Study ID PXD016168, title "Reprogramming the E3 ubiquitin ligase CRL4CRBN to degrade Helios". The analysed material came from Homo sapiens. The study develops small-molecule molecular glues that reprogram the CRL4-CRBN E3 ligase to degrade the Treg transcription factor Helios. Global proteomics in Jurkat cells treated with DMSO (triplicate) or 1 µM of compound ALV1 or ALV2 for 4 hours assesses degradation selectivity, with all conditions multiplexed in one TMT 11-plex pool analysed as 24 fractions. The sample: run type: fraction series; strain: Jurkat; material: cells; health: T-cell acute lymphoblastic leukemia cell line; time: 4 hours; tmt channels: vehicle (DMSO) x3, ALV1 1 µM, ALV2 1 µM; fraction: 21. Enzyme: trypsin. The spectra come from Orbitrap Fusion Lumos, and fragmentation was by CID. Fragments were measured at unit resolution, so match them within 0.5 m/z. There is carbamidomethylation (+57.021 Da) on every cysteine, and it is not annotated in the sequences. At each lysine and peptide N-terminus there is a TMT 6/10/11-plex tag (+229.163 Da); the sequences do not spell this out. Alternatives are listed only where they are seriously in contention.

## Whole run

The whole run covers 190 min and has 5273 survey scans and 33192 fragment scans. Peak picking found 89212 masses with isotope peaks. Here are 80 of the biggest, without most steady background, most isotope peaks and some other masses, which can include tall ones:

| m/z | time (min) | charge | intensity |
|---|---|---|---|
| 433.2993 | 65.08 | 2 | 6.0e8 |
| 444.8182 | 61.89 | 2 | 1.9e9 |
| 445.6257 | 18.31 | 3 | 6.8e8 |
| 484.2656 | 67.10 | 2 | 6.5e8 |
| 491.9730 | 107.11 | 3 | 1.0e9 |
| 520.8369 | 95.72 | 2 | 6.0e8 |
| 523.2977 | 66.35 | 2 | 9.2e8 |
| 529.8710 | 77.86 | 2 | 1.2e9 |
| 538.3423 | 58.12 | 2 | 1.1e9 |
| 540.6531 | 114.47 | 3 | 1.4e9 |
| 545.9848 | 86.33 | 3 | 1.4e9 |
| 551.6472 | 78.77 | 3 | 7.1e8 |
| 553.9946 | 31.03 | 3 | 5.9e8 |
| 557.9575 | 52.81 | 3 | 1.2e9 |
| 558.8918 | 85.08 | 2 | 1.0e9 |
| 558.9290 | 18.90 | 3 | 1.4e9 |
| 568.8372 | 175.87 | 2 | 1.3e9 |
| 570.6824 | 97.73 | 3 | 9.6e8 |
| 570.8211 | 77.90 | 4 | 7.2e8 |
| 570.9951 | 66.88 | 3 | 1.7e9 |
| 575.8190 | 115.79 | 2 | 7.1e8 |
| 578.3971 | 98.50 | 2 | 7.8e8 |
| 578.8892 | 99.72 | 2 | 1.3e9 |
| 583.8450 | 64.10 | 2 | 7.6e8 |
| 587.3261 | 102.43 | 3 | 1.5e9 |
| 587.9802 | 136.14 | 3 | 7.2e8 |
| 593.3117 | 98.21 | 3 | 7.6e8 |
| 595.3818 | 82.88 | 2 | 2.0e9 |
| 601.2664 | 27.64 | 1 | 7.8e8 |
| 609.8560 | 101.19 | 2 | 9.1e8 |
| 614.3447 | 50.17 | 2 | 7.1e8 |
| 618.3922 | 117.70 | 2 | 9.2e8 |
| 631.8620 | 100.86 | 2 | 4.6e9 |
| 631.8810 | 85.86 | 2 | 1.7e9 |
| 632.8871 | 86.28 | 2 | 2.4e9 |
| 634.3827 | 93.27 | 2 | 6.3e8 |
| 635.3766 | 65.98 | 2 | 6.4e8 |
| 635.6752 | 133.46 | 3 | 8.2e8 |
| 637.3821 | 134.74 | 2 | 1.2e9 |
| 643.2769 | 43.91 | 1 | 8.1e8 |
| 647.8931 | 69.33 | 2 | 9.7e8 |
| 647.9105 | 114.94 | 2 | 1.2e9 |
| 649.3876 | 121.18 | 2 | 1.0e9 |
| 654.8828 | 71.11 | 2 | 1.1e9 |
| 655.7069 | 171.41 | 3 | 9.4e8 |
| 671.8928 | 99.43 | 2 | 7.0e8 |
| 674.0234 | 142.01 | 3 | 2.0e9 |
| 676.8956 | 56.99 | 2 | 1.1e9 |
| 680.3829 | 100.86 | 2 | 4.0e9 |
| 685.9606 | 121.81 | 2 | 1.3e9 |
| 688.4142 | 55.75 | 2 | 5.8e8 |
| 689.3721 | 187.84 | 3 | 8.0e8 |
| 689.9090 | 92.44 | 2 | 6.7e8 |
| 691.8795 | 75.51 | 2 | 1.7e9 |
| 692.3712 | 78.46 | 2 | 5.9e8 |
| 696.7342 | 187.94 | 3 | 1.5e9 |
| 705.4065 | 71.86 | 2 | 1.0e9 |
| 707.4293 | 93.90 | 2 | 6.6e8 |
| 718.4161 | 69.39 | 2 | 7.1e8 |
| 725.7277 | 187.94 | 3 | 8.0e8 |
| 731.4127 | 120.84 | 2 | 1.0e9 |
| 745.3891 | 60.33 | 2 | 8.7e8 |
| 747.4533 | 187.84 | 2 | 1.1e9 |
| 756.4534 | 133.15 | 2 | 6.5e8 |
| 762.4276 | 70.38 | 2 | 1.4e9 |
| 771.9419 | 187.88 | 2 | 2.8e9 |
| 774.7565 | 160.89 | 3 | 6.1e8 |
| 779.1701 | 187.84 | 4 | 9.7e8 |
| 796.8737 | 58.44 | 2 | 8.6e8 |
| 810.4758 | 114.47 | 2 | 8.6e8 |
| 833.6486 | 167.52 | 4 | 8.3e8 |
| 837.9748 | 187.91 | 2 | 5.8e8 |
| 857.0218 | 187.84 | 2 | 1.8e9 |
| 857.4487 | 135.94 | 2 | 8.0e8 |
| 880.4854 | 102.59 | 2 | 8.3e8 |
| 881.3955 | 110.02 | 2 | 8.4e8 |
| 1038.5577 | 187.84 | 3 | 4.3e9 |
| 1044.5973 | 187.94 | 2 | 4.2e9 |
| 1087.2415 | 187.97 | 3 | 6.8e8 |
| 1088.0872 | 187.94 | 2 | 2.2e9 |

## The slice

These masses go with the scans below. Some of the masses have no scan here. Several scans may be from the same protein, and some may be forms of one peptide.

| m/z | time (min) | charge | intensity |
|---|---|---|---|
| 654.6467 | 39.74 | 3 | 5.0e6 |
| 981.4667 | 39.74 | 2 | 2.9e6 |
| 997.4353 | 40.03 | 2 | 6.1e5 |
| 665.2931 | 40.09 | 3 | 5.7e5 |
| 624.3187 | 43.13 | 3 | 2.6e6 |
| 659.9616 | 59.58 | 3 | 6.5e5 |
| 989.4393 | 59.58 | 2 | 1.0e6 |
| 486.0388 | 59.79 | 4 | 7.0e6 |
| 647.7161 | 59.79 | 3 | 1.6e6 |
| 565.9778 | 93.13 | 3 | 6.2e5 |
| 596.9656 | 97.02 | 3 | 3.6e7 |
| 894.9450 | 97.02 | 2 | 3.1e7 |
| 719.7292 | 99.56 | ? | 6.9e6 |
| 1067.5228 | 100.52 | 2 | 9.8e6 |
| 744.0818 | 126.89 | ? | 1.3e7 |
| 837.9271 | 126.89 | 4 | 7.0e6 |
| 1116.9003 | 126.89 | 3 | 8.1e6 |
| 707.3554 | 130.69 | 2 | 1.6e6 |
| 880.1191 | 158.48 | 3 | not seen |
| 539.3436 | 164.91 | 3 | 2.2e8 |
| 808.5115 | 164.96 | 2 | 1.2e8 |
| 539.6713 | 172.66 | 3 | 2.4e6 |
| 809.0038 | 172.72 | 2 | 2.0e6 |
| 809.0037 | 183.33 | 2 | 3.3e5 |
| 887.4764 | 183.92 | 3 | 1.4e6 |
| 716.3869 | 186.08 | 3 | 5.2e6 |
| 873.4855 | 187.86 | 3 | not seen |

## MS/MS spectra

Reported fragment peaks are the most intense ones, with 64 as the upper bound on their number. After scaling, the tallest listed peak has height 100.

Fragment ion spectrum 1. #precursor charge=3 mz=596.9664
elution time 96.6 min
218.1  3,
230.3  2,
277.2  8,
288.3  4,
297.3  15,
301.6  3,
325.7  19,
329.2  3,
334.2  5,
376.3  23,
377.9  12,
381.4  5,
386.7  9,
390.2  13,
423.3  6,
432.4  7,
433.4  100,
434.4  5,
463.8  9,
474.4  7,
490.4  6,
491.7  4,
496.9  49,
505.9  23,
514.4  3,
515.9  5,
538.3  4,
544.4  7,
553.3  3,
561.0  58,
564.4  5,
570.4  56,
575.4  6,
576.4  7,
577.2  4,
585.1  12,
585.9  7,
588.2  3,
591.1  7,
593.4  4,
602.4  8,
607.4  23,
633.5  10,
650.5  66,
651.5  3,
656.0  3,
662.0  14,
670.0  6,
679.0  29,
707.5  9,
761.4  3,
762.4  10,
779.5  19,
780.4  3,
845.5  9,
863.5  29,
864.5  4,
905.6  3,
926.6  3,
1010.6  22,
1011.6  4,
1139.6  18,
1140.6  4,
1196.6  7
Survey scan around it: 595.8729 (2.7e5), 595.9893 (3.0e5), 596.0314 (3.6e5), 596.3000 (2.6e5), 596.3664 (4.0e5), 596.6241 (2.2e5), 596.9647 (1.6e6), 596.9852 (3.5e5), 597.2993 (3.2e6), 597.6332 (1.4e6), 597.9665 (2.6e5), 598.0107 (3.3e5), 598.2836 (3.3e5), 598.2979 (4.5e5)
Peptide call: PFQCTFEGCGK - 99%
Annotated peaks:
218.1  3 [unassigned],
230.3  2 [unassigned],
277.2  8 [unassigned],
288.3  4 [unassigned],
297.3  15 [y3++],
301.6  3 [unassigned],
325.7  19 [y4++],
329.2  3 [unassigned],
334.2  5 [unassigned],
376.3  23 [y1],
377.9  12 [unassigned],
381.4  5 [unassigned],
386.7  9 [unassigned],
390.2  13 [y5++],
423.3  6 [b5-H2O++],
432.4  7 [b5++],
433.4  100 [y2],
434.4  5 [y2 iso1],
463.8  9 [y6++],
474.4  7 [b2],
490.4  6 [unassigned],
491.7  4 [unassigned],
496.9  49 [b6-H2O++],
505.9  23 [unassigned],
514.4  3 [y7++],
515.9  5 [unassigned],
538.3  4 [unassigned],
544.4  7 [unassigned],
553.3  3 [unassigned],
561.0  58 [unassigned],
564.4  5 [unassigned],
570.4  56 [b7++],
575.4  6 [y3-H2O],
576.4  7 [y3-NH3],
577.2  4 [unassigned],
585.1  12 [unassigned],
585.9  7 [unassigned],
588.2  3 [unassigned],
591.1  7 [unassigned],
593.4  4 [y3],
602.4  8 [b3],
607.4  23 [unassigned],
633.5  10 [y4-NH3],
650.5  66 [y4],
651.5  3 [y4 iso1],
656.0  3 [unassigned],
662.0  14 [unassigned],
670.0  6 [b9-H2O++],
679.0  29 [b9++],
707.5  9 [b10++],
761.4  3 [unassigned],
762.4  10 [b4],
779.5  19 [y5],
780.4  3 [y5 iso1],
845.5  9 [b5-H2O],
863.5  29 [b5],
864.5  4 [b5 iso1],
905.6  3 [unassigned],
926.6  3 [y6],
1010.6  22 [b6],
1011.6  4 [b6 iso1],
1139.6  18 [b7],
1140.6  4 [b7 iso1],
1196.6  7 [b8]

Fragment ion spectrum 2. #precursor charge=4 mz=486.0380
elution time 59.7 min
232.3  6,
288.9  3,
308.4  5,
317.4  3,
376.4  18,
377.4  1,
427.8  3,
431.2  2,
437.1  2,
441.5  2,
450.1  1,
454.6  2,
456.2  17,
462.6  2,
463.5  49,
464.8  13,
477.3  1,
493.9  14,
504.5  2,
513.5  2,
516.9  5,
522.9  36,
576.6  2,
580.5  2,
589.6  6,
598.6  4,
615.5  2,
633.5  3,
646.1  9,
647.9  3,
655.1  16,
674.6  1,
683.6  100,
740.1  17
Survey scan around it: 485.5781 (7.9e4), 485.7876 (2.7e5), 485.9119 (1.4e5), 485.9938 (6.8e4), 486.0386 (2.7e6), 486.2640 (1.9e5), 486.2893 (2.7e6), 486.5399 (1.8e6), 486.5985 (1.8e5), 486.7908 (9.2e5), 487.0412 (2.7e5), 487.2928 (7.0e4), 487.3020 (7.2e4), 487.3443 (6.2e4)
Peptide call: VYAHHAVSTLGISK - 99%
Annotated peaks:
232.3  6 [y2++],
288.9  3 [y3++],
308.4  5 [unassigned],
317.4  3 [y4++],
376.4  18 [y1],
377.4  1 [y1 iso1],
427.8  3 [unassigned],
431.2  2 [unassigned],
437.1  2 [unassigned],
441.5  2 [unassigned],
450.1  1 [unassigned],
454.6  2 [unassigned],
456.2  17 [b11+++],
462.6  2 [unassigned],
463.5  49 [y2],
464.8  13 [unassigned],
477.3  1 [unassigned],
493.9  14 [b12+++],
504.5  2 [unassigned],
513.5  2 [unassigned],
516.9  5 [unassigned],
522.9  36 [b13+++],
576.6  2 [unassigned],
580.5  2 [unassigned],
589.6  6 [b9-H2O++],
598.6  4 [b9++],
615.5  2 [unassigned],
633.5  3 [y4],
646.1  9 [b10-H2O++],
647.9  3 [unassigned],
655.1  16 [b10++],
674.6  1 [unassigned],
683.6  100 [b11++],
740.1  17 [b12++]

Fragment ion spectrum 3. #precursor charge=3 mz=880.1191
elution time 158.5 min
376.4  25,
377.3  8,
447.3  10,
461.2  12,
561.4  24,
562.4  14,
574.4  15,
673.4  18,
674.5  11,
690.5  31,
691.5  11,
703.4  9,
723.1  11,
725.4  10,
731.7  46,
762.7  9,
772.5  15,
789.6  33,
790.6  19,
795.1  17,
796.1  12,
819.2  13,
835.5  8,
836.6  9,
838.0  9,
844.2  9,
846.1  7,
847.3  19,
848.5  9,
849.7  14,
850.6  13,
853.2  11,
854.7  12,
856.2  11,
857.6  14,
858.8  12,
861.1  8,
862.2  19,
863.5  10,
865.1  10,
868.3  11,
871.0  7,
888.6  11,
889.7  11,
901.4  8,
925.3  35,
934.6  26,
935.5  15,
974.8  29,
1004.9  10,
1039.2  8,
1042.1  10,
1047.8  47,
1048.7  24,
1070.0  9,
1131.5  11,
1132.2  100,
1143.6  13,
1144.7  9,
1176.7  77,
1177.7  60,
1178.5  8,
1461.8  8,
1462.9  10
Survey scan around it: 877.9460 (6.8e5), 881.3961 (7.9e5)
Peptide call: GCDCLVLEPSEM[Oxidation]IVVENAK with an M+1 precursor - 99%
Annotated peaks:
376.4  25 [y1],
377.3  8 [y1 iso1],
447.3  10 [b2 or y2],
461.2  12 [unassigned],
561.4  24 [y3],
562.4  14 [unassigned],
574.4  15 [unassigned],
673.4  18 [unassigned],
674.5  11 [unassigned],
690.5  31 [y4],
691.5  11 [y4 iso1],
703.4  9 [unassigned],
723.1  11 [unassigned],
725.4  10 [unassigned],
731.7  46 [y11++],
762.7  9 [unassigned],
772.5  15 [unassigned],
789.6  33 [y5],
790.6  19 [y5 iso1],
795.1  17 [unassigned],
796.1  12 [unassigned],
819.2  13 [b12++],
835.5  8 [b5],
836.6  9 [unassigned],
838.0  9 [unassigned],
844.2  9 [unassigned],
846.1  7 [unassigned],
847.3  19 [unassigned],
848.5  9 [unassigned],
849.7  14 [unassigned],
850.6  13 [unassigned],
853.2  11 [unassigned],
854.7  12 [unassigned],
856.2  11 [unassigned],
857.6  14 [unassigned],
858.8  12 [unassigned],
861.1  8 [unassigned],
862.2  19 [unassigned],
863.5  10 [unassigned],
865.1  10 [unassigned],
868.3  11 [unassigned],
871.0  7 [unassigned],
888.6  11 [y6],
889.7  11 [unassigned],
901.4  8 [unassigned],
925.3  35 [b14++],
934.6  26 [b6],
935.5  15 [b6 iso1],
974.8  29 [b15++],
1004.9  10 [unassigned],
1039.2  8 [unassigned],
1042.1  10 [unassigned],
1047.8  47 [b7],
1048.7  24 [b7 iso1],
1070.0  9 [unassigned],
1131.5  11 [unassigned],
1132.2  100 [unassigned],
1143.6  13 [unassigned],
1144.7  9 [unassigned],
1176.7  77 [b8],
1177.7  60 [b8 iso1],
1178.5  8 [unassigned],
1461.8  8 [y11],
1462.9  10 [unassigned]

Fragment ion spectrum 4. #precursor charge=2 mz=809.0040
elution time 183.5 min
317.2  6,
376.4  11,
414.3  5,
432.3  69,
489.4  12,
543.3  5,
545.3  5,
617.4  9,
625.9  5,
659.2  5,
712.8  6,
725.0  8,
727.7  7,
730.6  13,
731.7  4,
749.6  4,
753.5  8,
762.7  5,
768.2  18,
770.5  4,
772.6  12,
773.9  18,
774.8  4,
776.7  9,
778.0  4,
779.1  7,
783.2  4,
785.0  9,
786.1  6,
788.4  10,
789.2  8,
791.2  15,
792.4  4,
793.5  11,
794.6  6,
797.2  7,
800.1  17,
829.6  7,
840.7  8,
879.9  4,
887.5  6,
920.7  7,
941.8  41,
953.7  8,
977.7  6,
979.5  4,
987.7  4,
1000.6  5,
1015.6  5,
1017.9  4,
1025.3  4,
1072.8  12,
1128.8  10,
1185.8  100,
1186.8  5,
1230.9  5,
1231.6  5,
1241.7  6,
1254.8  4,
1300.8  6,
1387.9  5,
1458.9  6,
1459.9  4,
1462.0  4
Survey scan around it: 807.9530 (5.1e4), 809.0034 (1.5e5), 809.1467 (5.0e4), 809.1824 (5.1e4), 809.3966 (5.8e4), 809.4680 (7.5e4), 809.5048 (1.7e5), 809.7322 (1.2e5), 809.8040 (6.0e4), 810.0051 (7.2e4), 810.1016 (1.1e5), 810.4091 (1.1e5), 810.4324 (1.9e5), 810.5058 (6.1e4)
Peptide call: SN[Deamidated]LGSVVLQLK - 98%
Annotated peaks:
317.2  6 [b1],
376.4  11 [y1],
414.3  5 [b2-H2O],
432.3  69 [b2],
489.4  12 [y2],
543.3  5 [unassigned],
545.3  5 [b3],
617.4  9 [y3],
625.9  5 [unassigned],
659.2  5 [unassigned],
712.8  6 [unassigned],
725.0  8 [unassigned],
727.7  7 [unassigned],
730.6  13 [y4],
731.7  4 [y4 iso1],
749.6  4 [unassigned],
753.5  8 [unassigned],
762.7  5 [unassigned],
768.2  18 [unassigned],
770.5  4 [b6-H2O],
772.6  12 [unassigned],
773.9  18 [unassigned],
774.8  4 [unassigned],
776.7  9 [unassigned],
778.0  4 [unassigned],
779.1  7 [unassigned],
783.2  4 [unassigned],
785.0  9 [unassigned],
786.1  6 [unassigned],
788.4  10 [b6],
789.2  8 [unassigned],
791.2  15 [unassigned],
792.4  4 [unassigned],
793.5  11 [unassigned],
794.6  6 [unassigned],
797.2  7 [unassigned],
800.1  17 [precursor-H2O++],
829.6  7 [y5],
840.7  8 [unassigned],
879.9  4 [unassigned],
887.5  6 [b7],
920.7  7 [unassigned],
941.8  41 [unassigned],
953.7  8 [unassigned],
977.7  6 [unassigned],
979.5  4 [unassigned],
987.7  4 [unassigned],
1000.6  5 [b8],
1015.6  5 [unassigned],
1017.9  4 [unassigned],
1025.3  4 [unassigned],
1072.8  12 [y8],
1128.8  10 [b9],
1185.8  100 [y9],
1186.8  5 [y9 iso1],
1230.9  5 [unassigned],
1231.6  5 [unassigned],
1241.7  6 [b10],
1254.8  4 [unassigned],
1300.8  6 [y10],
1387.9  5 [unassigned],
1458.9  6 [unassigned],
1459.9  4 [unassigned],
1462.0  4 [unassigned]

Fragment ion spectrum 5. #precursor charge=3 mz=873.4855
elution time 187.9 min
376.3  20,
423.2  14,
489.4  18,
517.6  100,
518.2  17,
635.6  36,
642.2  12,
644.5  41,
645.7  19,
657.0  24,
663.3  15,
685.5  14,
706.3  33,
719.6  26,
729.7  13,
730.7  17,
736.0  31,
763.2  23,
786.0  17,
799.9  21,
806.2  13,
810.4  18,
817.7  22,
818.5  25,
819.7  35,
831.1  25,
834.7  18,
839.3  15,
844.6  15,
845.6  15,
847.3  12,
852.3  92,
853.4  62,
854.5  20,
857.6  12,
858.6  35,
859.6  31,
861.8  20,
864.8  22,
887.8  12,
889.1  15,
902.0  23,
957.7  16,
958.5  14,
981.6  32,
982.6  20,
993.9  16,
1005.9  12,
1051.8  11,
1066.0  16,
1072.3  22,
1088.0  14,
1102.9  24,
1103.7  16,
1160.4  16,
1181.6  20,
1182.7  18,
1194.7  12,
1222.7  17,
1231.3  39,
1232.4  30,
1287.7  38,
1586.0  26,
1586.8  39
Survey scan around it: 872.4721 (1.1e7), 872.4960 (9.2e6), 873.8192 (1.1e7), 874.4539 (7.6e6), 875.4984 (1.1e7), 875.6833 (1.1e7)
Peptide call: SFKPDFGAESIYGGFLLGVR - 45%
Annotated peaks:
376.3  20 [unassigned],
423.2  14 [unassigned],
489.4  18 [unassigned],
517.6  100 [b5++],
518.2  17 [unassigned],
635.6  36 [unassigned],
642.2  12 [unassigned],
644.5  41 [unassigned],
645.7  19 [unassigned],
657.0  24 [unassigned],
663.3  15 [unassigned],
685.5  14 [unassigned],
706.3  33 [unassigned],
719.6  26 [unassigned],
729.7  13 [unassigned],
730.7  17 [unassigned],
736.0  31 [unassigned],
763.2  23 [b10++],
786.0  17 [unassigned],
799.9  21 [unassigned],
806.2  13 [unassigned],
810.4  18 [unassigned],
817.7  22 [unassigned],
818.5  25 [y8],
819.7  35 [b11++],
831.1  25 [unassigned],
834.7  18 [unassigned],
839.3  15 [unassigned],
844.6  15 [unassigned],
845.6  15 [unassigned],
847.3  12 [unassigned],
852.3  92 [unassigned],
853.4  62 [unassigned],
854.5  20 [unassigned],
857.6  12 [unassigned],
858.6  35 [unassigned],
859.6  31 [unassigned],
861.8  20 [unassigned],
864.8  22 [unassigned],
887.8  12 [unassigned],
889.1  15 [unassigned],
902.0  23 [unassigned],
957.7  16 [unassigned],
958.5  14 [unassigned],
981.6  32 [y9],
982.6  20 [y9 iso1],
993.9  16 [unassigned],
1005.9  12 [unassigned],
1051.8  11 [unassigned],
1066.0  16 [unassigned],
1072.3  22 [unassigned],
1088.0  14 [b16++],
1102.9  24 [unassigned],
1103.7  16 [unassigned],
1160.4  16 [unassigned],
1181.6  20 [y11],
1182.7  18 [y11 iso1],
1194.7  12 [unassigned],
1222.7  17 [b19++],
1231.3  39 [unassigned],
1232.4  30 [unassigned],
1287.7  38 [unassigned],
1586.0  26 [y15],
1586.8  39 [unassigned]

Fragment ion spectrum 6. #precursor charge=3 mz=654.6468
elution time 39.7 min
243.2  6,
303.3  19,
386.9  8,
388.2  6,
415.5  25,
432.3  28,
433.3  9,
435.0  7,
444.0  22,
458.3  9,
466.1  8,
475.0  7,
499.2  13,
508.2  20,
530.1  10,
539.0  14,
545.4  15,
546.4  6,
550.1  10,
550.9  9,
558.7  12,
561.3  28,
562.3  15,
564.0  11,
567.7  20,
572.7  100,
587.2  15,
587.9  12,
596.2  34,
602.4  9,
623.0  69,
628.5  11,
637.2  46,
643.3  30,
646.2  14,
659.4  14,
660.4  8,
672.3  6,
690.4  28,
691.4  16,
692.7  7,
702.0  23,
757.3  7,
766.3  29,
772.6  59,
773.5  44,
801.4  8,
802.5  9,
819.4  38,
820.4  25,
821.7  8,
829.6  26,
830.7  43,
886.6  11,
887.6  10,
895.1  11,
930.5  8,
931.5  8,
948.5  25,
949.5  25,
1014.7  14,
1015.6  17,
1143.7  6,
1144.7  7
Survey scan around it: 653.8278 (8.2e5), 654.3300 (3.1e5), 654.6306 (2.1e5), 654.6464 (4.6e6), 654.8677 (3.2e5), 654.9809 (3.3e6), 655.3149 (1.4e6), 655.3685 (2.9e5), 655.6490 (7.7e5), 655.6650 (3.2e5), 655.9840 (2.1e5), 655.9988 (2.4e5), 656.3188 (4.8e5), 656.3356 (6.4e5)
Peptide call: DLSGGLGGQEEEEEQR - 99%
Annotated peaks:
243.2  6 [unassigned],
303.3  19 [y2],
386.9  8 [b6++],
388.2  6 [unassigned],
415.5  25 [unassigned],
432.3  28 [y3],
433.3  9 [y3 iso1],
435.0  7 [b8-H2O++],
444.0  22 [b8++],
458.3  9 [b2],
466.1  8 [unassigned],
475.0  7 [y7++],
499.2  13 [unassigned],
508.2  20 [b9++],
530.1  10 [unassigned],
539.0  14 [y8++],
545.4  15 [b3],
546.4  6 [b3 iso1],
550.1  10 [unassigned],
550.9  9 [unassigned],
558.7  12 [unassigned],
561.3  28 [y4],
562.3  15 [unassigned],
564.0  11 [unassigned],
567.7  20 [y9++],
572.7  100 [b10++],
587.2  15 [unassigned],
587.9  12 [unassigned],
596.2  34 [y10++],
602.4  9 [b4],
623.0  69 [unassigned],
628.5  11 [unassigned],
637.2  46 [b11++],
643.3  30 [unassigned],
646.2  14 [unassigned],
659.4  14 [b5],
660.4  8 [unassigned],
672.3  6 [unassigned],
690.4  28 [y5],
691.4  16 [y5 iso1],
692.7  7 [unassigned],
702.0  23 [unassigned],
757.3  7 [unassigned],
766.3  29 [unassigned],
772.6  59 [b6],
773.5  44 [unassigned],
801.4  8 [unassigned],
802.5  9 [unassigned],
819.4  38 [y6],
820.4  25 [y6 iso1],
821.7  8 [unassigned],
829.6  26 [b7],
830.7  43 [b14++],
886.6  11 [b8],
887.6  10 [unassigned],
895.1  11 [unassigned],
930.5  8 [y7-H2O],
931.5  8 [y7-NH3],
948.5  25 [y7],
949.5  25 [unassigned],
1014.7  14 [b9],
1015.6  17 [unassigned],
1143.7  6 [b10],
1144.7  7 [unassigned]

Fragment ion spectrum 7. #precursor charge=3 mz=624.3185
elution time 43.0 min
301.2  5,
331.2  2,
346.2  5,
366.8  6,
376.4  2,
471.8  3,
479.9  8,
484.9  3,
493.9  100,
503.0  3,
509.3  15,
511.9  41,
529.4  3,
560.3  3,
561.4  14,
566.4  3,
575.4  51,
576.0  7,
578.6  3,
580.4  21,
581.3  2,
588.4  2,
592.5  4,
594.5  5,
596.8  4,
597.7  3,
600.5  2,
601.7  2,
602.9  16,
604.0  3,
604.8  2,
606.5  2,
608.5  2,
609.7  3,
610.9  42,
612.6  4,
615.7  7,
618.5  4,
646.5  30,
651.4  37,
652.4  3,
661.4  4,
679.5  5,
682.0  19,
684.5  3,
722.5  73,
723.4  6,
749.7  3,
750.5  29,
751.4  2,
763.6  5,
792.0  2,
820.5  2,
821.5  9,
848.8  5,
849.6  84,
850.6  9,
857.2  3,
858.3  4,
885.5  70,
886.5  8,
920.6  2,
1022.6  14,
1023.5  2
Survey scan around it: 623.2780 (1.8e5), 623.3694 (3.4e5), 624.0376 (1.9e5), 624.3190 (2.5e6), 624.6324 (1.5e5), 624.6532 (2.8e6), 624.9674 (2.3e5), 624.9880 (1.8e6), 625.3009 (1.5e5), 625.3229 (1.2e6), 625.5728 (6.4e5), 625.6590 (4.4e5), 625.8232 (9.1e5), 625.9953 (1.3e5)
Peptide call: QGYTAVHYAAAYGNR - 99%
Annotated peaks:
301.2  5 [unassigned],
331.2  2 [unassigned],
346.2  5 [y3],
366.8  6 [unassigned],
376.4  2 [unassigned],
471.8  3 [unassigned],
479.9  8 [unassigned],
484.9  3 [unassigned],
493.9  100 [b7++],
503.0  3 [unassigned],
509.3  15 [y4],
511.9  41 [y9++],
529.4  3 [unassigned],
560.3  3 [unassigned],
561.4  14 [y10++ or b3-NH3],
566.4  3 [unassigned],
575.4  51 [b8++],
576.0  7 [unassigned],
578.6  3 [b3],
580.4  21 [y5],
581.3  2 [y5 iso1],
588.4  2 [unassigned],
592.5  4 [unassigned],
594.5  5 [unassigned],
596.8  4 [unassigned],
597.7  3 [unassigned],
600.5  2 [unassigned],
601.7  2 [unassigned],
602.9  16 [unassigned],
604.0  3 [unassigned],
604.8  2 [unassigned],
606.5  2 [unassigned],
608.5  2 [unassigned],
609.7  3 [unassigned],
610.9  42 [b9++],
612.6  4 [unassigned],
615.7  7 [unassigned],
618.5  4 [unassigned],
646.5  30 [b10++],
651.4  37 [y6],
652.4  3 [y6 iso1],
661.4  4 [b4-H2O],
679.5  5 [b4],
682.0  19 [b11++],
684.5  3 [unassigned],
722.5  73 [y7],
723.4  6 [y7 iso1],
749.7  3 [unassigned],
750.5  29 [b5],
751.4  2 [b5 iso1],
763.6  5 [b12++],
792.0  2 [b13++],
820.5  2 [unassigned],
821.5  9 [a6],
848.8  5 [unassigned],
849.6  84 [b6],
850.6  9 [b6 iso1],
857.2  3 [unassigned],
858.3  4 [unassigned],
885.5  70 [y8],
886.5  8 [y8 iso1],
920.6  2 [unassigned],
1022.6  14 [y9],
1023.5  2 [y9 iso1]

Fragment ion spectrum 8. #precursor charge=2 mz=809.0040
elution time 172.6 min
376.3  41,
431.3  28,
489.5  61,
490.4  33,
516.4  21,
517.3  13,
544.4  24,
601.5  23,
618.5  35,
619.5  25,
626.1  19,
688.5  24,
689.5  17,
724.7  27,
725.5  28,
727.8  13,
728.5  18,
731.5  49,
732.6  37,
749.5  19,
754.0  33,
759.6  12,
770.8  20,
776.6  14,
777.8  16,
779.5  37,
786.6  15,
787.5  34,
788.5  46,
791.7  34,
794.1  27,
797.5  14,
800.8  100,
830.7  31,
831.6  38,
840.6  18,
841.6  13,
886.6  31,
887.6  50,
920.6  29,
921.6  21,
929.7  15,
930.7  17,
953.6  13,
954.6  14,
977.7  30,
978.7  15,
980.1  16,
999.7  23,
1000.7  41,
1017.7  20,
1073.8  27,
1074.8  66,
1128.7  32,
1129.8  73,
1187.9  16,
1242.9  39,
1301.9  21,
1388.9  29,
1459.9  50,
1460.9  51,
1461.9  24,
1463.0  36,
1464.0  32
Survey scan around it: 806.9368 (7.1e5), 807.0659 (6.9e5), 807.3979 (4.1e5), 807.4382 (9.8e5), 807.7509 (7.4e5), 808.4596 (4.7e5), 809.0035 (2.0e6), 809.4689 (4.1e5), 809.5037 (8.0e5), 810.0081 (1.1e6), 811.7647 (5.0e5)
Same precursor as scan 4, but 11 min earlier. A modification may sit on another residue here, which would move the fragments between the two sites. The peaks in common include that scan's b9, y1 and y2.
Peptide call: SNLGSVVLQ[Deamidated]LK - 99%
Annotated peaks:
376.3  41 [y1],
431.3  28 [b2],
489.5  61 [y2],
490.4  33 [unassigned],
516.4  21 [a3],
517.3  13 [unassigned],
544.4  24 [b3],
601.5  23 [b4],
618.5  35 [y3],
619.5  25 [unassigned],
626.1  19 [unassigned],
688.5  24 [b5],
689.5  17 [unassigned],
724.7  27 [unassigned],
725.5  28 [unassigned],
727.8  13 [unassigned],
728.5  18 [unassigned],
731.5  49 [y4],
732.6  37 [unassigned],
749.5  19 [unassigned],
754.0  33 [unassigned],
759.6  12 [unassigned],
770.8  20 [unassigned],
776.6  14 [unassigned],
777.8  16 [unassigned],
779.5  37 [unassigned],
786.6  15 [unassigned],
787.5  34 [b6],
788.5  46 [unassigned],
791.7  34 [unassigned],
794.1  27 [unassigned],
797.5  14 [unassigned],
800.8  100 [unassigned],
830.7  31 [y5],
831.6  38 [unassigned],
840.6  18 [unassigned],
841.6  13 [unassigned],
886.6  31 [b7],
887.6  50 [unassigned],
920.6  29 [unassigned],
921.6  21 [unassigned],
929.7  15 [y6],
930.7  17 [unassigned],
953.6  13 [unassigned],
954.6  14 [unassigned],
977.7  30 [unassigned],
978.7  15 [unassigned],
980.1  16 [unassigned],
999.7  23 [b8],
1000.7  41 [unassigned],
1017.7  20 [unassigned],
1073.8  27 [y8],
1074.8  66 [unassigned],
1128.7  32 [b9],
1129.8  73 [unassigned],
1187.9  16 [unassigned],
1242.9  39 [unassigned],
1301.9  21 [unassigned],
1388.9  29 [unassigned],
1459.9  50 [unassigned],
1460.9  51 [unassigned],
1461.9  24 [unassigned],
1463.0  36 [unassigned],
1464.0  32 [unassigned]

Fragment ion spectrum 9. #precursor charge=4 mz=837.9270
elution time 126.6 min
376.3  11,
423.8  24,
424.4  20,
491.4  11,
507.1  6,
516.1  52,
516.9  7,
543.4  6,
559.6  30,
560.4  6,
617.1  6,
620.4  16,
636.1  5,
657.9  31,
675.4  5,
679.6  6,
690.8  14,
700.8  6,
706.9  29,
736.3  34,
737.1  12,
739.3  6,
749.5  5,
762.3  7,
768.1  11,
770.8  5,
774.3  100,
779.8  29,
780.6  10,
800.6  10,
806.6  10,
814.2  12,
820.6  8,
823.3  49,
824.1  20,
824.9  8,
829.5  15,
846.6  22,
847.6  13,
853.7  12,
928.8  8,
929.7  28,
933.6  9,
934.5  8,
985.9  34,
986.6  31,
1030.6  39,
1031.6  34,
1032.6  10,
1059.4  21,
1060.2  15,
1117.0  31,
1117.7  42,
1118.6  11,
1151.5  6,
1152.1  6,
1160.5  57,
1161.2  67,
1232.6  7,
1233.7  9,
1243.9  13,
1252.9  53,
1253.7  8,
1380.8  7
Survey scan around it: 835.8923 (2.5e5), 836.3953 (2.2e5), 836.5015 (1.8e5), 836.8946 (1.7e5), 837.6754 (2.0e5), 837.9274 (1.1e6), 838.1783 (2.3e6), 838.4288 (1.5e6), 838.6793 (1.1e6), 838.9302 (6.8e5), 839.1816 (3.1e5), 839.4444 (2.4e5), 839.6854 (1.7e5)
Peptide call: RPPSQSLTSSSLSSPDIFDSPSPEEDK - 99%
Annotated peaks:
376.3  11 [y1],
423.8  24 [y5++],
424.4  20 [unassigned],
491.4  11 [y2],
507.1  6 [unassigned],
516.1  52 [y7++],
516.9  7 [unassigned],
543.4  6 [unassigned],
559.6  30 [y8++],
560.4  6 [unassigned],
617.1  6 [y9++],
620.4  16 [y3],
636.1  5 [b10++],
657.9  31 [unassigned],
675.4  5 [unassigned],
679.6  6 [b11++],
690.8  14 [unassigned],
700.8  6 [unassigned],
706.9  29 [unassigned],
736.3  34 [b12++],
737.1  12 [unassigned],
739.3  6 [unassigned],
749.5  5 [y4],
762.3  7 [unassigned],
768.1  11 [unassigned],
770.8  5 [unassigned],
774.3  100 [unassigned],
779.8  29 [b13++],
780.6  10 [unassigned],
800.6  10 [unassigned],
806.6  10 [unassigned],
814.2  12 [b14-H2O++],
820.6  8 [unassigned],
823.3  49 [b14++],
824.1  20 [unassigned],
824.9  8 [unassigned],
829.5  15 [y5-NH3],
846.6  22 [y5],
847.6  13 [y5 iso1],
853.7  12 [unassigned],
928.8  8 [unassigned],
929.7  28 [unassigned],
933.6  9 [y6],
934.5  8 [unassigned],
985.9  34 [b17++],
986.6  31 [unassigned],
1030.6  39 [y7],
1031.6  34 [unassigned],
1032.6  10 [unassigned],
1059.4  21 [b18++],
1060.2  15 [unassigned],
1117.0  31 [b19++],
1117.7  42 [y8],
1118.6  11 [y8 iso1],
1151.5  6 [unassigned],
1152.1  6 [unassigned],
1160.5  57 [b20++],
1161.2  67 [unassigned],
1232.6  7 [y9],
1233.7  9 [unassigned],
1243.9  13 [unassigned],
1252.9  53 [unassigned],
1253.7  8 [unassigned],
1380.8  7 [unassigned]

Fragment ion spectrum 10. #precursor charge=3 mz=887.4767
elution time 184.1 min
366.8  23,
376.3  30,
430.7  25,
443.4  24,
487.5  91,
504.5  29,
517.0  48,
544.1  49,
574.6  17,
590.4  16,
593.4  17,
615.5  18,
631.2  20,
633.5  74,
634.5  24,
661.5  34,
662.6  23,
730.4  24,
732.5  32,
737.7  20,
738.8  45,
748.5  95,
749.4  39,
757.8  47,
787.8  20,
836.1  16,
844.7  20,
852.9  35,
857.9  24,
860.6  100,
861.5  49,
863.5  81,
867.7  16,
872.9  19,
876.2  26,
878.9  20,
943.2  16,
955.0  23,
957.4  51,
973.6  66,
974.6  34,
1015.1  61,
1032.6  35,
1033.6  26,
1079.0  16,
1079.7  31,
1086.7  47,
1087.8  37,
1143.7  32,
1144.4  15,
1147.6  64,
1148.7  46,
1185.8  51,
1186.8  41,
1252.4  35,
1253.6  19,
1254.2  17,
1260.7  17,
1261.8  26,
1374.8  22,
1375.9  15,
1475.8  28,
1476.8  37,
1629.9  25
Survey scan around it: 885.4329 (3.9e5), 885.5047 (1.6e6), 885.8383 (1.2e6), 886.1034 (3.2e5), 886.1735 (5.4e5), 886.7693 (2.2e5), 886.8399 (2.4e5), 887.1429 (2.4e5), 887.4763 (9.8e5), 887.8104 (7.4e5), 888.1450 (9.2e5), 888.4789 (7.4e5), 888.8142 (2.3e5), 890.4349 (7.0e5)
Peptide call: SICAAQILVTNLDFHDEQK - 99%
Annotated peaks:
366.8  23 [b5++],
376.3  30 [y1],
430.7  25 [unassigned],
443.4  24 [y5++],
487.5  91 [unassigned],
504.5  29 [y2],
517.0  48 [y6++],
544.1  49 [unassigned],
574.6  17 [y7++],
590.4  16 [b3],
593.4  17 [b9++],
615.5  18 [y3-H2O],
631.2  20 [unassigned],
633.5  74 [y3],
634.5  24 [y3 iso1],
661.5  34 [b4],
662.6  23 [unassigned],
730.4  24 [unassigned],
732.5  32 [b5],
737.7  20 [unassigned],
738.8  45 [y10++],
748.5  95 [y4],
749.4  39 [y4 iso1],
757.8  47 [b12++],
787.8  20 [y11++],
836.1  16 [unassigned],
844.7  20 [y12++],
852.9  35 [unassigned],
857.9  24 [unassigned],
860.6  100 [b6],
861.5  49 [b6 iso1],
863.5  81 [unassigned],
867.7  16 [unassigned],
872.9  19 [unassigned],
876.2  26 [unassigned],
878.9  20 [unassigned],
943.2  16 [unassigned],
955.0  23 [unassigned],
957.4  51 [b15++],
973.6  66 [b7],
974.6  34 [b7 iso1],
1015.1  61 [unassigned],
1032.6  35 [y6],
1033.6  26 [y6 iso1],
1079.0  16 [b17++],
1079.7  31 [unassigned],
1086.7  47 [b8],
1087.8  37 [b8 iso1],
1143.7  32 [unassigned],
1144.4  15 [unassigned],
1147.6  64 [y7],
1148.7  46 [y7 iso1],
1185.8  51 [b9],
1186.8  41 [b9 iso1],
1252.4  35 [unassigned],
1253.6  19 [unassigned],
1254.2  17 [unassigned],
1260.7  17 [y8],
1261.8  26 [unassigned],
1374.8  22 [y9],
1375.9  15 [y9 iso1],
1475.8  28 [y10],
1476.8  37 [unassigned],
1629.9  25 [unassigned]

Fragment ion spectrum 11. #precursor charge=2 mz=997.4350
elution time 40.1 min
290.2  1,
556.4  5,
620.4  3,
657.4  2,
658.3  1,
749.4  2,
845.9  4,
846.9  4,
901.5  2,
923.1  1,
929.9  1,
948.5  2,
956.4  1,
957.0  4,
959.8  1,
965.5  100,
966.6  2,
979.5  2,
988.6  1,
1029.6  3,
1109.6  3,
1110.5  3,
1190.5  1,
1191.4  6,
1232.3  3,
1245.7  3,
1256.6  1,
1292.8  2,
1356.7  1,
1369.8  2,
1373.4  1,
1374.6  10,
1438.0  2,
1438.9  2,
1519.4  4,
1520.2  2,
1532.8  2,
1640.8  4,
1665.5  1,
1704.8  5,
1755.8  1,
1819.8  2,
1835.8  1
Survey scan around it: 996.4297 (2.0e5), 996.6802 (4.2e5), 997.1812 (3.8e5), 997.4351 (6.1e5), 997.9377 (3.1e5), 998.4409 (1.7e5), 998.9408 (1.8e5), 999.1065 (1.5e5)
Peptide call: QM[Oxidation]DESEQYLYGDDR - 99%
Annotated peaks:
290.2  1 [y2],
556.4  5 [unassigned],
620.4  3 [b3],
657.4  2 [unassigned],
658.3  1 [unassigned],
749.4  2 [b4],
845.9  4 [unassigned],
846.9  4 [unassigned],
901.5  2 [unassigned],
923.1  1 [unassigned],
929.9  1 [unassigned],
948.5  2 [b6-NH3],
956.4  1 [unassigned],
957.0  4 [unassigned],
959.8  1 [unassigned],
965.5  100 [b6],
966.6  2 [b6 iso1],
979.5  2 [unassigned],
988.6  1 [unassigned],
1029.6  3 [y8],
1109.6  3 [unassigned],
1110.5  3 [unassigned],
1190.5  1 [unassigned],
1191.4  6 [unassigned],
1232.3  3 [unassigned],
1245.7  3 [y10],
1256.6  1 [b8],
1292.8  2 [unassigned],
1356.7  1 [y11-H2O],
1369.8  2 [b9],
1373.4  1 [unassigned],
1374.6  10 [y11],
1438.0  2 [unassigned],
1438.9  2 [unassigned],
1519.4  4 [unassigned],
1520.2  2 [unassigned],
1532.8  2 [b10],
1640.8  4 [unassigned],
1665.5  1 [unassigned],
1704.8  5 [b12],
1755.8  1 [unassigned],
1819.8  2 [b13],
1835.8  1 [unassigned]

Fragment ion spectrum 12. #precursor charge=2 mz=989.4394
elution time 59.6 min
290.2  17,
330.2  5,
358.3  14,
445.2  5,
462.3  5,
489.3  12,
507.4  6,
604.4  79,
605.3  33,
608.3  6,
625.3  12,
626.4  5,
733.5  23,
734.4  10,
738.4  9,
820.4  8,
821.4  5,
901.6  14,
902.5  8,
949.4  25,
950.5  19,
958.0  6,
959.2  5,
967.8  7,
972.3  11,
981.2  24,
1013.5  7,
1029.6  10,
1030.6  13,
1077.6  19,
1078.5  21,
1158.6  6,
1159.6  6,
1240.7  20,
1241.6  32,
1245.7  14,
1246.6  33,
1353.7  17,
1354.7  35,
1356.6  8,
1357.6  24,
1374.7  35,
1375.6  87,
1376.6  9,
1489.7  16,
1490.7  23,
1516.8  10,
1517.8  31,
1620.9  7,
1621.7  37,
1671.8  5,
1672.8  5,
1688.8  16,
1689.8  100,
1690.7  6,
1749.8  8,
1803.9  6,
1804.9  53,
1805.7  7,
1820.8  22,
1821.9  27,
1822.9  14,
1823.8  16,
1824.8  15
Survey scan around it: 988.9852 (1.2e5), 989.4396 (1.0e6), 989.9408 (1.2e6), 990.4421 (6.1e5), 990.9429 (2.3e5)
Relative to scan 11, the neutral mass is about 15.99 Da lighter. The peaks in common include scan 11's y2, y8, y10 and y11. Shifted by that mass: scan 11's b3 to 604.4, b4 to 733.5, b6 to 949.4, b8 to 1240.7, b9 to 1353.7.
Peptide call: QMDESEQYLYGDDR - 99%
Annotated peaks:
290.2  17 [y2],
330.2  5 [a1],
358.3  14 [b1],
445.2  5 [y4-NH3],
462.3  5 [y4],
489.3  12 [b2],
507.4  6 [unassigned],
604.4  79 [b3],
605.3  33 [b3 iso1],
608.3  6 [y5-NH3],
625.3  12 [y5],
626.4  5 [y5 iso1],
733.5  23 [b4],
734.4  10 [b4 iso1],
738.4  9 [y6],
820.4  8 [b5],
821.4  5 [b5 iso1],
901.6  14 [y7],
902.5  8 [y7 iso1],
949.4  25 [b6],
950.5  19 [b6 iso1],
958.0  6 [unassigned],
959.2  5 [unassigned],
967.8  7 [unassigned],
972.3  11 [unassigned],
981.2  24 [unassigned],
1013.5  7 [unassigned],
1029.6  10 [y8],
1030.6  13 [unassigned],
1077.6  19 [b7],
1078.5  21 [unassigned],
1158.6  6 [y9],
1159.6  6 [unassigned],
1240.7  20 [b8],
1241.6  32 [unassigned],
1245.7  14 [y10],
1246.6  33 [unassigned],
1353.7  17 [b9],
1354.7  35 [unassigned],
1356.6  8 [y11-H2O],
1357.6  24 [y11-NH3],
1374.7  35 [y11],
1375.6  87 [unassigned],
1376.6  9 [unassigned],
1489.7  16 [y12],
1490.7  23 [unassigned],
1516.8  10 [b10],
1517.8  31 [unassigned],
1620.9  7 [y13],
1621.7  37 [unassigned],
1671.8  5 [b12-NH3],
1672.8  5 [b12-NH3 iso1],
1688.8  16 [b12],
1689.8  100 [unassigned],
1690.7  6 [unassigned],
1749.8  8 [unassigned],
1803.9  6 [b13],
1804.9  53 [unassigned],
1805.7  7 [unassigned],
1820.8  22 [unassigned],
1821.9  27 [unassigned],
1822.9  14 [unassigned],
1823.8  16 [unassigned],
1824.8  15 [unassigned]

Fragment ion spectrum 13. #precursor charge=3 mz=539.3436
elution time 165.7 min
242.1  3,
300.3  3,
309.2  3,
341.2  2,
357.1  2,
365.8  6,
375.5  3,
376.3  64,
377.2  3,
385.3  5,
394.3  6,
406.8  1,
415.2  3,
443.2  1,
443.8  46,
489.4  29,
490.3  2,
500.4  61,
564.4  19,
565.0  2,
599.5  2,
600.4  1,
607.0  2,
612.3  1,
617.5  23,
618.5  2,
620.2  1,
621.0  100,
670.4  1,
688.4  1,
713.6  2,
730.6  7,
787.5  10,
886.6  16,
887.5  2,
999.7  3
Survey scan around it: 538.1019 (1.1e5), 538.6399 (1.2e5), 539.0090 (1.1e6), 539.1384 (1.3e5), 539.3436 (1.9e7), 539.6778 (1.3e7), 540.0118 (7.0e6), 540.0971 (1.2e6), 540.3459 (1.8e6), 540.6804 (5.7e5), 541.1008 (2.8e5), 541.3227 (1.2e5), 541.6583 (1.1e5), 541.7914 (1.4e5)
Against scan 4, the neutral mass is about 0.98 Da lighter. The peaks in common include scan 4's y1, y2, y3 and y4.
Peptide call: SNLGSVVLQLK - 99%
Annotated peaks:
242.1  3 [unassigned],
300.3  3 [unassigned],
309.2  3 [y3++],
341.2  2 [unassigned],
357.1  2 [unassigned],
365.8  6 [y4++],
375.5  3 [unassigned],
376.3  64 [y1],
377.2  3 [y1 iso1],
385.3  5 [b6-H2O++],
394.3  6 [b6++],
406.8  1 [unassigned],
415.2  3 [y5++],
443.2  1 [unassigned],
443.8  46 [b7++],
489.4  29 [y2],
490.3  2 [y2 iso1],
500.4  61 [b8++],
564.4  19 [b9++],
565.0  2 [unassigned],
599.5  2 [unassigned],
600.4  1 [unassigned],
607.0  2 [unassigned],
612.3  1 [unassigned],
617.5  23 [y3],
618.5  2 [y3 iso1],
620.2  1 [unassigned],
621.0  100 [b10++],
670.4  1 [unassigned],
688.4  1 [b5],
713.6  2 [unassigned],
730.6  7 [y4],
787.5  10 [b6],
886.6  16 [b7],
887.5  2 [b7 iso1],
999.7  3 [b8]

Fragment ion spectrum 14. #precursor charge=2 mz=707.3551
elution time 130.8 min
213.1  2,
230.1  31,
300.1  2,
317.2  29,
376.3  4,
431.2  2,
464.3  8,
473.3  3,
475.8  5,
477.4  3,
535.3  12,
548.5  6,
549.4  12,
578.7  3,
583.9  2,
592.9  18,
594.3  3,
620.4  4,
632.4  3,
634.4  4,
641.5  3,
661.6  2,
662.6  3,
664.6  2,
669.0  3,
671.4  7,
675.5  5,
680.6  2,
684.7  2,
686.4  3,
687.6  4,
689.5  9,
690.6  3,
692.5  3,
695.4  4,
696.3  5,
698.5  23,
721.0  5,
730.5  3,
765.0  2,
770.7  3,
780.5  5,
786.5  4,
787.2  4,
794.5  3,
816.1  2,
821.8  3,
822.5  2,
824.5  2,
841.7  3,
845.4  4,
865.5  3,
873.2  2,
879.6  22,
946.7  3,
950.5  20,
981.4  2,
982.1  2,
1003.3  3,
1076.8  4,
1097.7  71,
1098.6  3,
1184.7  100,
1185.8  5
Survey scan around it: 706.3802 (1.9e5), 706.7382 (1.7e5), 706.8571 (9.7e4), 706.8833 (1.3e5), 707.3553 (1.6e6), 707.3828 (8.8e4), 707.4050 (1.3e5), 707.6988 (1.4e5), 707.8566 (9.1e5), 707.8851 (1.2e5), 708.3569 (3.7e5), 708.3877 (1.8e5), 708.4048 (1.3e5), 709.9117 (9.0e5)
Peptide call: YGVACVAFSPN - 99%
Annotated peaks:
213.1  2 [y2-NH3],
230.1  31 [y2],
300.1  2 [y3-NH3],
317.2  29 [y3],
376.3  4 [unassigned],
431.2  2 [unassigned],
464.3  8 [y4],
473.3  3 [unassigned],
475.8  5 [unassigned],
477.4  3 [unassigned],
535.3  12 [y5],
548.5  6 [unassigned],
549.4  12 [b3],
578.7  3 [unassigned],
583.9  2 [unassigned],
592.9  18 [unassigned],
594.3  3 [unassigned],
620.4  4 [b4],
632.4  3 [unassigned],
634.4  4 [y6],
641.5  3 [unassigned],
661.6  2 [unassigned],
662.6  3 [unassigned],
664.6  2 [unassigned],
669.0  3 [unassigned],
671.4  7 [unassigned],
675.5  5 [unassigned],
680.6  2 [unassigned],
684.7  2 [unassigned],
686.4  3 [unassigned],
687.6  4 [unassigned],
689.5  9 [unassigned],
690.6  3 [unassigned],
692.5  3 [unassigned],
695.4  4 [unassigned],
696.3  5 [unassigned],
698.5  23 [precursor-H2O++],
721.0  5 [unassigned],
730.5  3 [unassigned],
765.0  2 [unassigned],
770.7  3 [unassigned],
780.5  5 [b5],
786.5  4 [unassigned],
787.2  4 [unassigned],
794.5  3 [y7],
816.1  2 [unassigned],
821.8  3 [unassigned],
822.5  2 [unassigned],
824.5  2 [unassigned],
841.7  3 [unassigned],
845.4  4 [unassigned],
865.5  3 [y8],
873.2  2 [unassigned],
879.6  22 [b6],
946.7  3 [unassigned],
950.5  20 [b7],
981.4  2 [unassigned],
982.1  2 [unassigned],
1003.3  3 [unassigned],
1076.8  4 [unassigned],
1097.7  71 [b8],
1098.6  3 [b8 iso1],
1184.7  100 [b9],
1185.8  5 [b9 iso1]

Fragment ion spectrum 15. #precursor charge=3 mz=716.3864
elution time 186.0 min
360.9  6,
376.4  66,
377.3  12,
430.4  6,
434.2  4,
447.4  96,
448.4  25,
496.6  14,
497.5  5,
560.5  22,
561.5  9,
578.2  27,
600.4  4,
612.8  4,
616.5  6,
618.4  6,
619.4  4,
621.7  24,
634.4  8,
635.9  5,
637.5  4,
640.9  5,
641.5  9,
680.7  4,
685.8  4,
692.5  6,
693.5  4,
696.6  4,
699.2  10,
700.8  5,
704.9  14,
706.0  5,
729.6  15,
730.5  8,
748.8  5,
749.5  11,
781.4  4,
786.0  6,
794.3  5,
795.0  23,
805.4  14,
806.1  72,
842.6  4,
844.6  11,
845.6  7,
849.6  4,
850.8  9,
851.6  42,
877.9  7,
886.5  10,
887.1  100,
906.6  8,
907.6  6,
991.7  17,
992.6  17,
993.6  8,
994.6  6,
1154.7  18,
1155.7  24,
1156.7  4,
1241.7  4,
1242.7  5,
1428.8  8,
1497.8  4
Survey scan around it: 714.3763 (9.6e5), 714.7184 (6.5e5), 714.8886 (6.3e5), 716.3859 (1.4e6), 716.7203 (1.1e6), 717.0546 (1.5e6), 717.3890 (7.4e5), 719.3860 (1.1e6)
Peptide call: SISVIDFYSGECIAK - 99%
Annotated peaks:
360.9  6 [y4++],
376.4  66 [y1],
377.3  12 [y1 iso1],
430.4  6 [unassigned],
434.2  4 [unassigned],
447.4  96 [y2],
448.4  25 [y2 iso1],
496.6  14 [b7++],
497.5  5 [unassigned],
560.5  22 [y3],
561.5  9 [y3 iso1],
578.2  27 [b8++],
600.4  4 [unassigned],
612.8  4 [unassigned],
616.5  6 [b4],
618.4  6 [unassigned],
619.4  4 [unassigned],
621.7  24 [b9++],
634.4  8 [unassigned],
635.9  5 [unassigned],
637.5  4 [unassigned],
640.9  5 [unassigned],
641.5  9 [unassigned],
680.7  4 [unassigned],
685.8  4 [unassigned],
692.5  6 [unassigned],
693.5  4 [unassigned],
696.6  4 [unassigned],
699.2  10 [unassigned],
700.8  5 [unassigned],
704.9  14 [unassigned],
706.0  5 [unassigned],
729.6  15 [b5],
730.5  8 [b5 iso1],
748.8  5 [unassigned],
749.5  11 [unassigned],
781.4  4 [unassigned],
786.0  6 [unassigned],
794.3  5 [unassigned],
795.0  23 [unassigned],
805.4  14 [unassigned],
806.1  72 [unassigned],
842.6  4 [unassigned],
844.6  11 [b6],
845.6  7 [b6 iso1],
849.6  4 [y5],
850.8  9 [y13-H2O++ or b13++],
851.6  42 [unassigned],
877.9  7 [unassigned],
886.5  10 [b14++],
887.1  100 [unassigned],
906.6  8 [y6],
907.6  6 [unassigned],
991.7  17 [b7],
992.6  17 [unassigned],
993.6  8 [unassigned],
994.6  6 [unassigned],
1154.7  18 [b8],
1155.7  24 [unassigned],
1156.7  4 [unassigned],
1241.7  4 [b9],
1242.7  5 [unassigned],
1428.8  8 [unassigned],
1497.8  4 [unassigned]

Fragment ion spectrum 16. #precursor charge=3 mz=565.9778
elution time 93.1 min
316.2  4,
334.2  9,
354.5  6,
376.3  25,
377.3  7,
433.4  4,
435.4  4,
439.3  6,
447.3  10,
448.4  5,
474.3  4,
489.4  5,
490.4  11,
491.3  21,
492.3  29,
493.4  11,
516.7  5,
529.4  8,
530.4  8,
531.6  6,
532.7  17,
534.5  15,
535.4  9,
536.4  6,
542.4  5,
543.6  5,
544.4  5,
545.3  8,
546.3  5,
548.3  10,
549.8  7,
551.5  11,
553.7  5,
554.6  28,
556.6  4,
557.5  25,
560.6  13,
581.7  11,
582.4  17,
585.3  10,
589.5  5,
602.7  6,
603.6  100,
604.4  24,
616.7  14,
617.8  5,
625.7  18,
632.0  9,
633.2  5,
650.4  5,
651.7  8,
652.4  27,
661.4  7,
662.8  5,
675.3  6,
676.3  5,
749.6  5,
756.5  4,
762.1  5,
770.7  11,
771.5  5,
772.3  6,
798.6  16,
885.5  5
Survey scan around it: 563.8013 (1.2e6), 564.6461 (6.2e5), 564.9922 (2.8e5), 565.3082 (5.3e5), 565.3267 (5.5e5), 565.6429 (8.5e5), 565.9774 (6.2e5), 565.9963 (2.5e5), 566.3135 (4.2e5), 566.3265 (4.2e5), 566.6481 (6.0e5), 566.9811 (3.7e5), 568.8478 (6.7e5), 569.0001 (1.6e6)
Peptide call: SGGGGSSSSGGGRVK with an M+1 precursor - 45% or SQSEMLNSVNK with an M+1 precursor - 20%
Annotated peaks (best match):
316.2  4 [unassigned],
334.2  9 [unassigned],
354.5  6 [unassigned],
376.3  25 [y1],
377.3  7 [y1 iso1],
433.4  4 [unassigned],
435.4  4 [unassigned],
439.3  6 [unassigned],
447.3  10 [b9++],
448.4  5 [unassigned],
474.3  4 [unassigned],
489.4  5 [unassigned],
490.4  11 [unassigned],
491.3  21 [unassigned],
492.3  29 [unassigned],
493.4  11 [unassigned],
516.7  5 [unassigned],
529.4  8 [unassigned],
530.4  8 [unassigned],
531.6  6 [unassigned],
532.7  17 [y9++ or b12++],
534.5  15 [unassigned],
535.4  9 [unassigned],
536.4  6 [unassigned],
542.4  5 [unassigned],
543.6  5 [unassigned],
544.4  5 [unassigned],
545.3  8 [b5],
546.3  5 [unassigned],
548.3  10 [unassigned],
549.8  7 [unassigned],
551.5  11 [unassigned],
553.7  5 [unassigned],
554.6  28 [unassigned],
556.6  4 [unassigned],
557.5  25 [unassigned],
560.6  13 [unassigned],
581.7  11 [unassigned],
582.4  17 [unassigned],
585.3  10 [unassigned],
589.5  5 [unassigned],
602.7  6 [unassigned],
603.6  100 [unassigned],
604.4  24 [unassigned],
616.7  14 [unassigned],
617.8  5 [unassigned],
625.7  18 [unassigned],
632.0  9 [unassigned],
633.2  5 [unassigned],
650.4  5 [unassigned],
651.7  8 [unassigned],
652.4  27 [unassigned],
661.4  7 [y13++],
662.8  5 [unassigned],
675.3  6 [unassigned],
676.3  5 [unassigned],
749.6  5 [unassigned],
756.5  4 [unassigned],
762.1  5 [unassigned],
770.7  11 [unassigned],
771.5  5 [unassigned],
772.3  6 [unassigned],
798.6  16 [unassigned],
885.5  5 [unassigned]

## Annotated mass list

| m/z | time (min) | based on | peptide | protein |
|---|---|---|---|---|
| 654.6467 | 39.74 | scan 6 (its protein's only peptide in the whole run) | DLSGGLGGQEEEEEQR | INO80B (rests on one peptide) |
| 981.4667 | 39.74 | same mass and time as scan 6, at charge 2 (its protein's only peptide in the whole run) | DLSGGLGGQEEEEEQR | INO80B (rests on one peptide) |
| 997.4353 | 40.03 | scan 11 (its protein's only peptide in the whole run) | QM[Oxidation]DESEQYLYGDDR | KIFAP3 (rests on one peptide) |
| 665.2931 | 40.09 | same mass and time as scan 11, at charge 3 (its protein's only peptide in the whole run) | QM[Oxidation]DESEQYLYGDDR | KIFAP3 (rests on one peptide) |
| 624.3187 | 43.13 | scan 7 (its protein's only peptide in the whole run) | QGYTAVHYAAAYGNR | ANKRD52 (rests on one peptide) |
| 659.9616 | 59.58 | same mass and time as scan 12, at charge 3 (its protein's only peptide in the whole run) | QMDESEQYLYGDDR | KIFAP3 (rests on one peptide) |
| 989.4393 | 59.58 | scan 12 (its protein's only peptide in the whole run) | QMDESEQYLYGDDR | KIFAP3 (rests on one peptide) |
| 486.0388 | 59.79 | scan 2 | VYAHHAVSTLGISK | HSDL1 |
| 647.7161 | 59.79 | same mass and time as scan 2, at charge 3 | VYAHHAVSTLGISK | HSDL1 |
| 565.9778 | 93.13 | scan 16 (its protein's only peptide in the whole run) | SGGGGSSSSGGGRVK with an M+1 precursor (only a guess) | YY1, if the peptide is right (rests on one peptide) |
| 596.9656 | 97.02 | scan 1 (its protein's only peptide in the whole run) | PFQCTFEGCGK | YY1 (or a close relative) (rests on one peptide) |
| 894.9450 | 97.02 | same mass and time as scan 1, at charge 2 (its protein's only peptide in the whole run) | PFQCTFEGCGK | YY1 (or a close relative) (rests on one peptide) |
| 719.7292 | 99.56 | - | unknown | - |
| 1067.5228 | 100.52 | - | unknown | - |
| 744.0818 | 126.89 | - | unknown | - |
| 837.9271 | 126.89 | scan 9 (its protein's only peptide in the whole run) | RPPSQSLTSSSLSSPDIFDSPSPEEDK | SH3KBP1 (rests on one peptide) |
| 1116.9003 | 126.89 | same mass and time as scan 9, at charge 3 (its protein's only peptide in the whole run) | RPPSQSLTSSSLSSPDIFDSPSPEEDK | SH3KBP1 (rests on one peptide) |
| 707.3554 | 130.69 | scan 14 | YGVACVAFSPN | WDR62 |
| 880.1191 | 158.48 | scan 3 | GCDCLVLEPSEM[Oxidation]IVVENAK with an M+1 precursor | RAPGEF6 |
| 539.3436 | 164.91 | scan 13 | SNLGSVVLQLK | DHX15 |
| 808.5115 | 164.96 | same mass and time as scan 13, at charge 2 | SNLGSVVLQLK | DHX15 |
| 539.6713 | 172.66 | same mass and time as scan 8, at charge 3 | SNLGSVVLQ[Deamidated]LK | DHX15 |
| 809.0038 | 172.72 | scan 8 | SNLGSVVLQ[Deamidated]LK | DHX15 |
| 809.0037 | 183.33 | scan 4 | SN[Deamidated]LGSVVLQLK | DHX15 |
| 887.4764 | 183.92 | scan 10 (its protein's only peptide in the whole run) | SICAAQILVTNLDFHDEQK | ALDH18A1 (rests on one peptide) |
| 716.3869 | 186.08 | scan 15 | SISVIDFYSGECIAK | WDR62 |
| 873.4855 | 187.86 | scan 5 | SFKPDFGAESIYGGFLLGVR (only a guess) | COPB2, if the peptide is right |

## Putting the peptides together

- Scans 14 and 15: 2 peptides of WD repeat-containing protein 62 (WDR62, O43379). These scans cover residues 156-166 and 696-710 of its 1518 residues.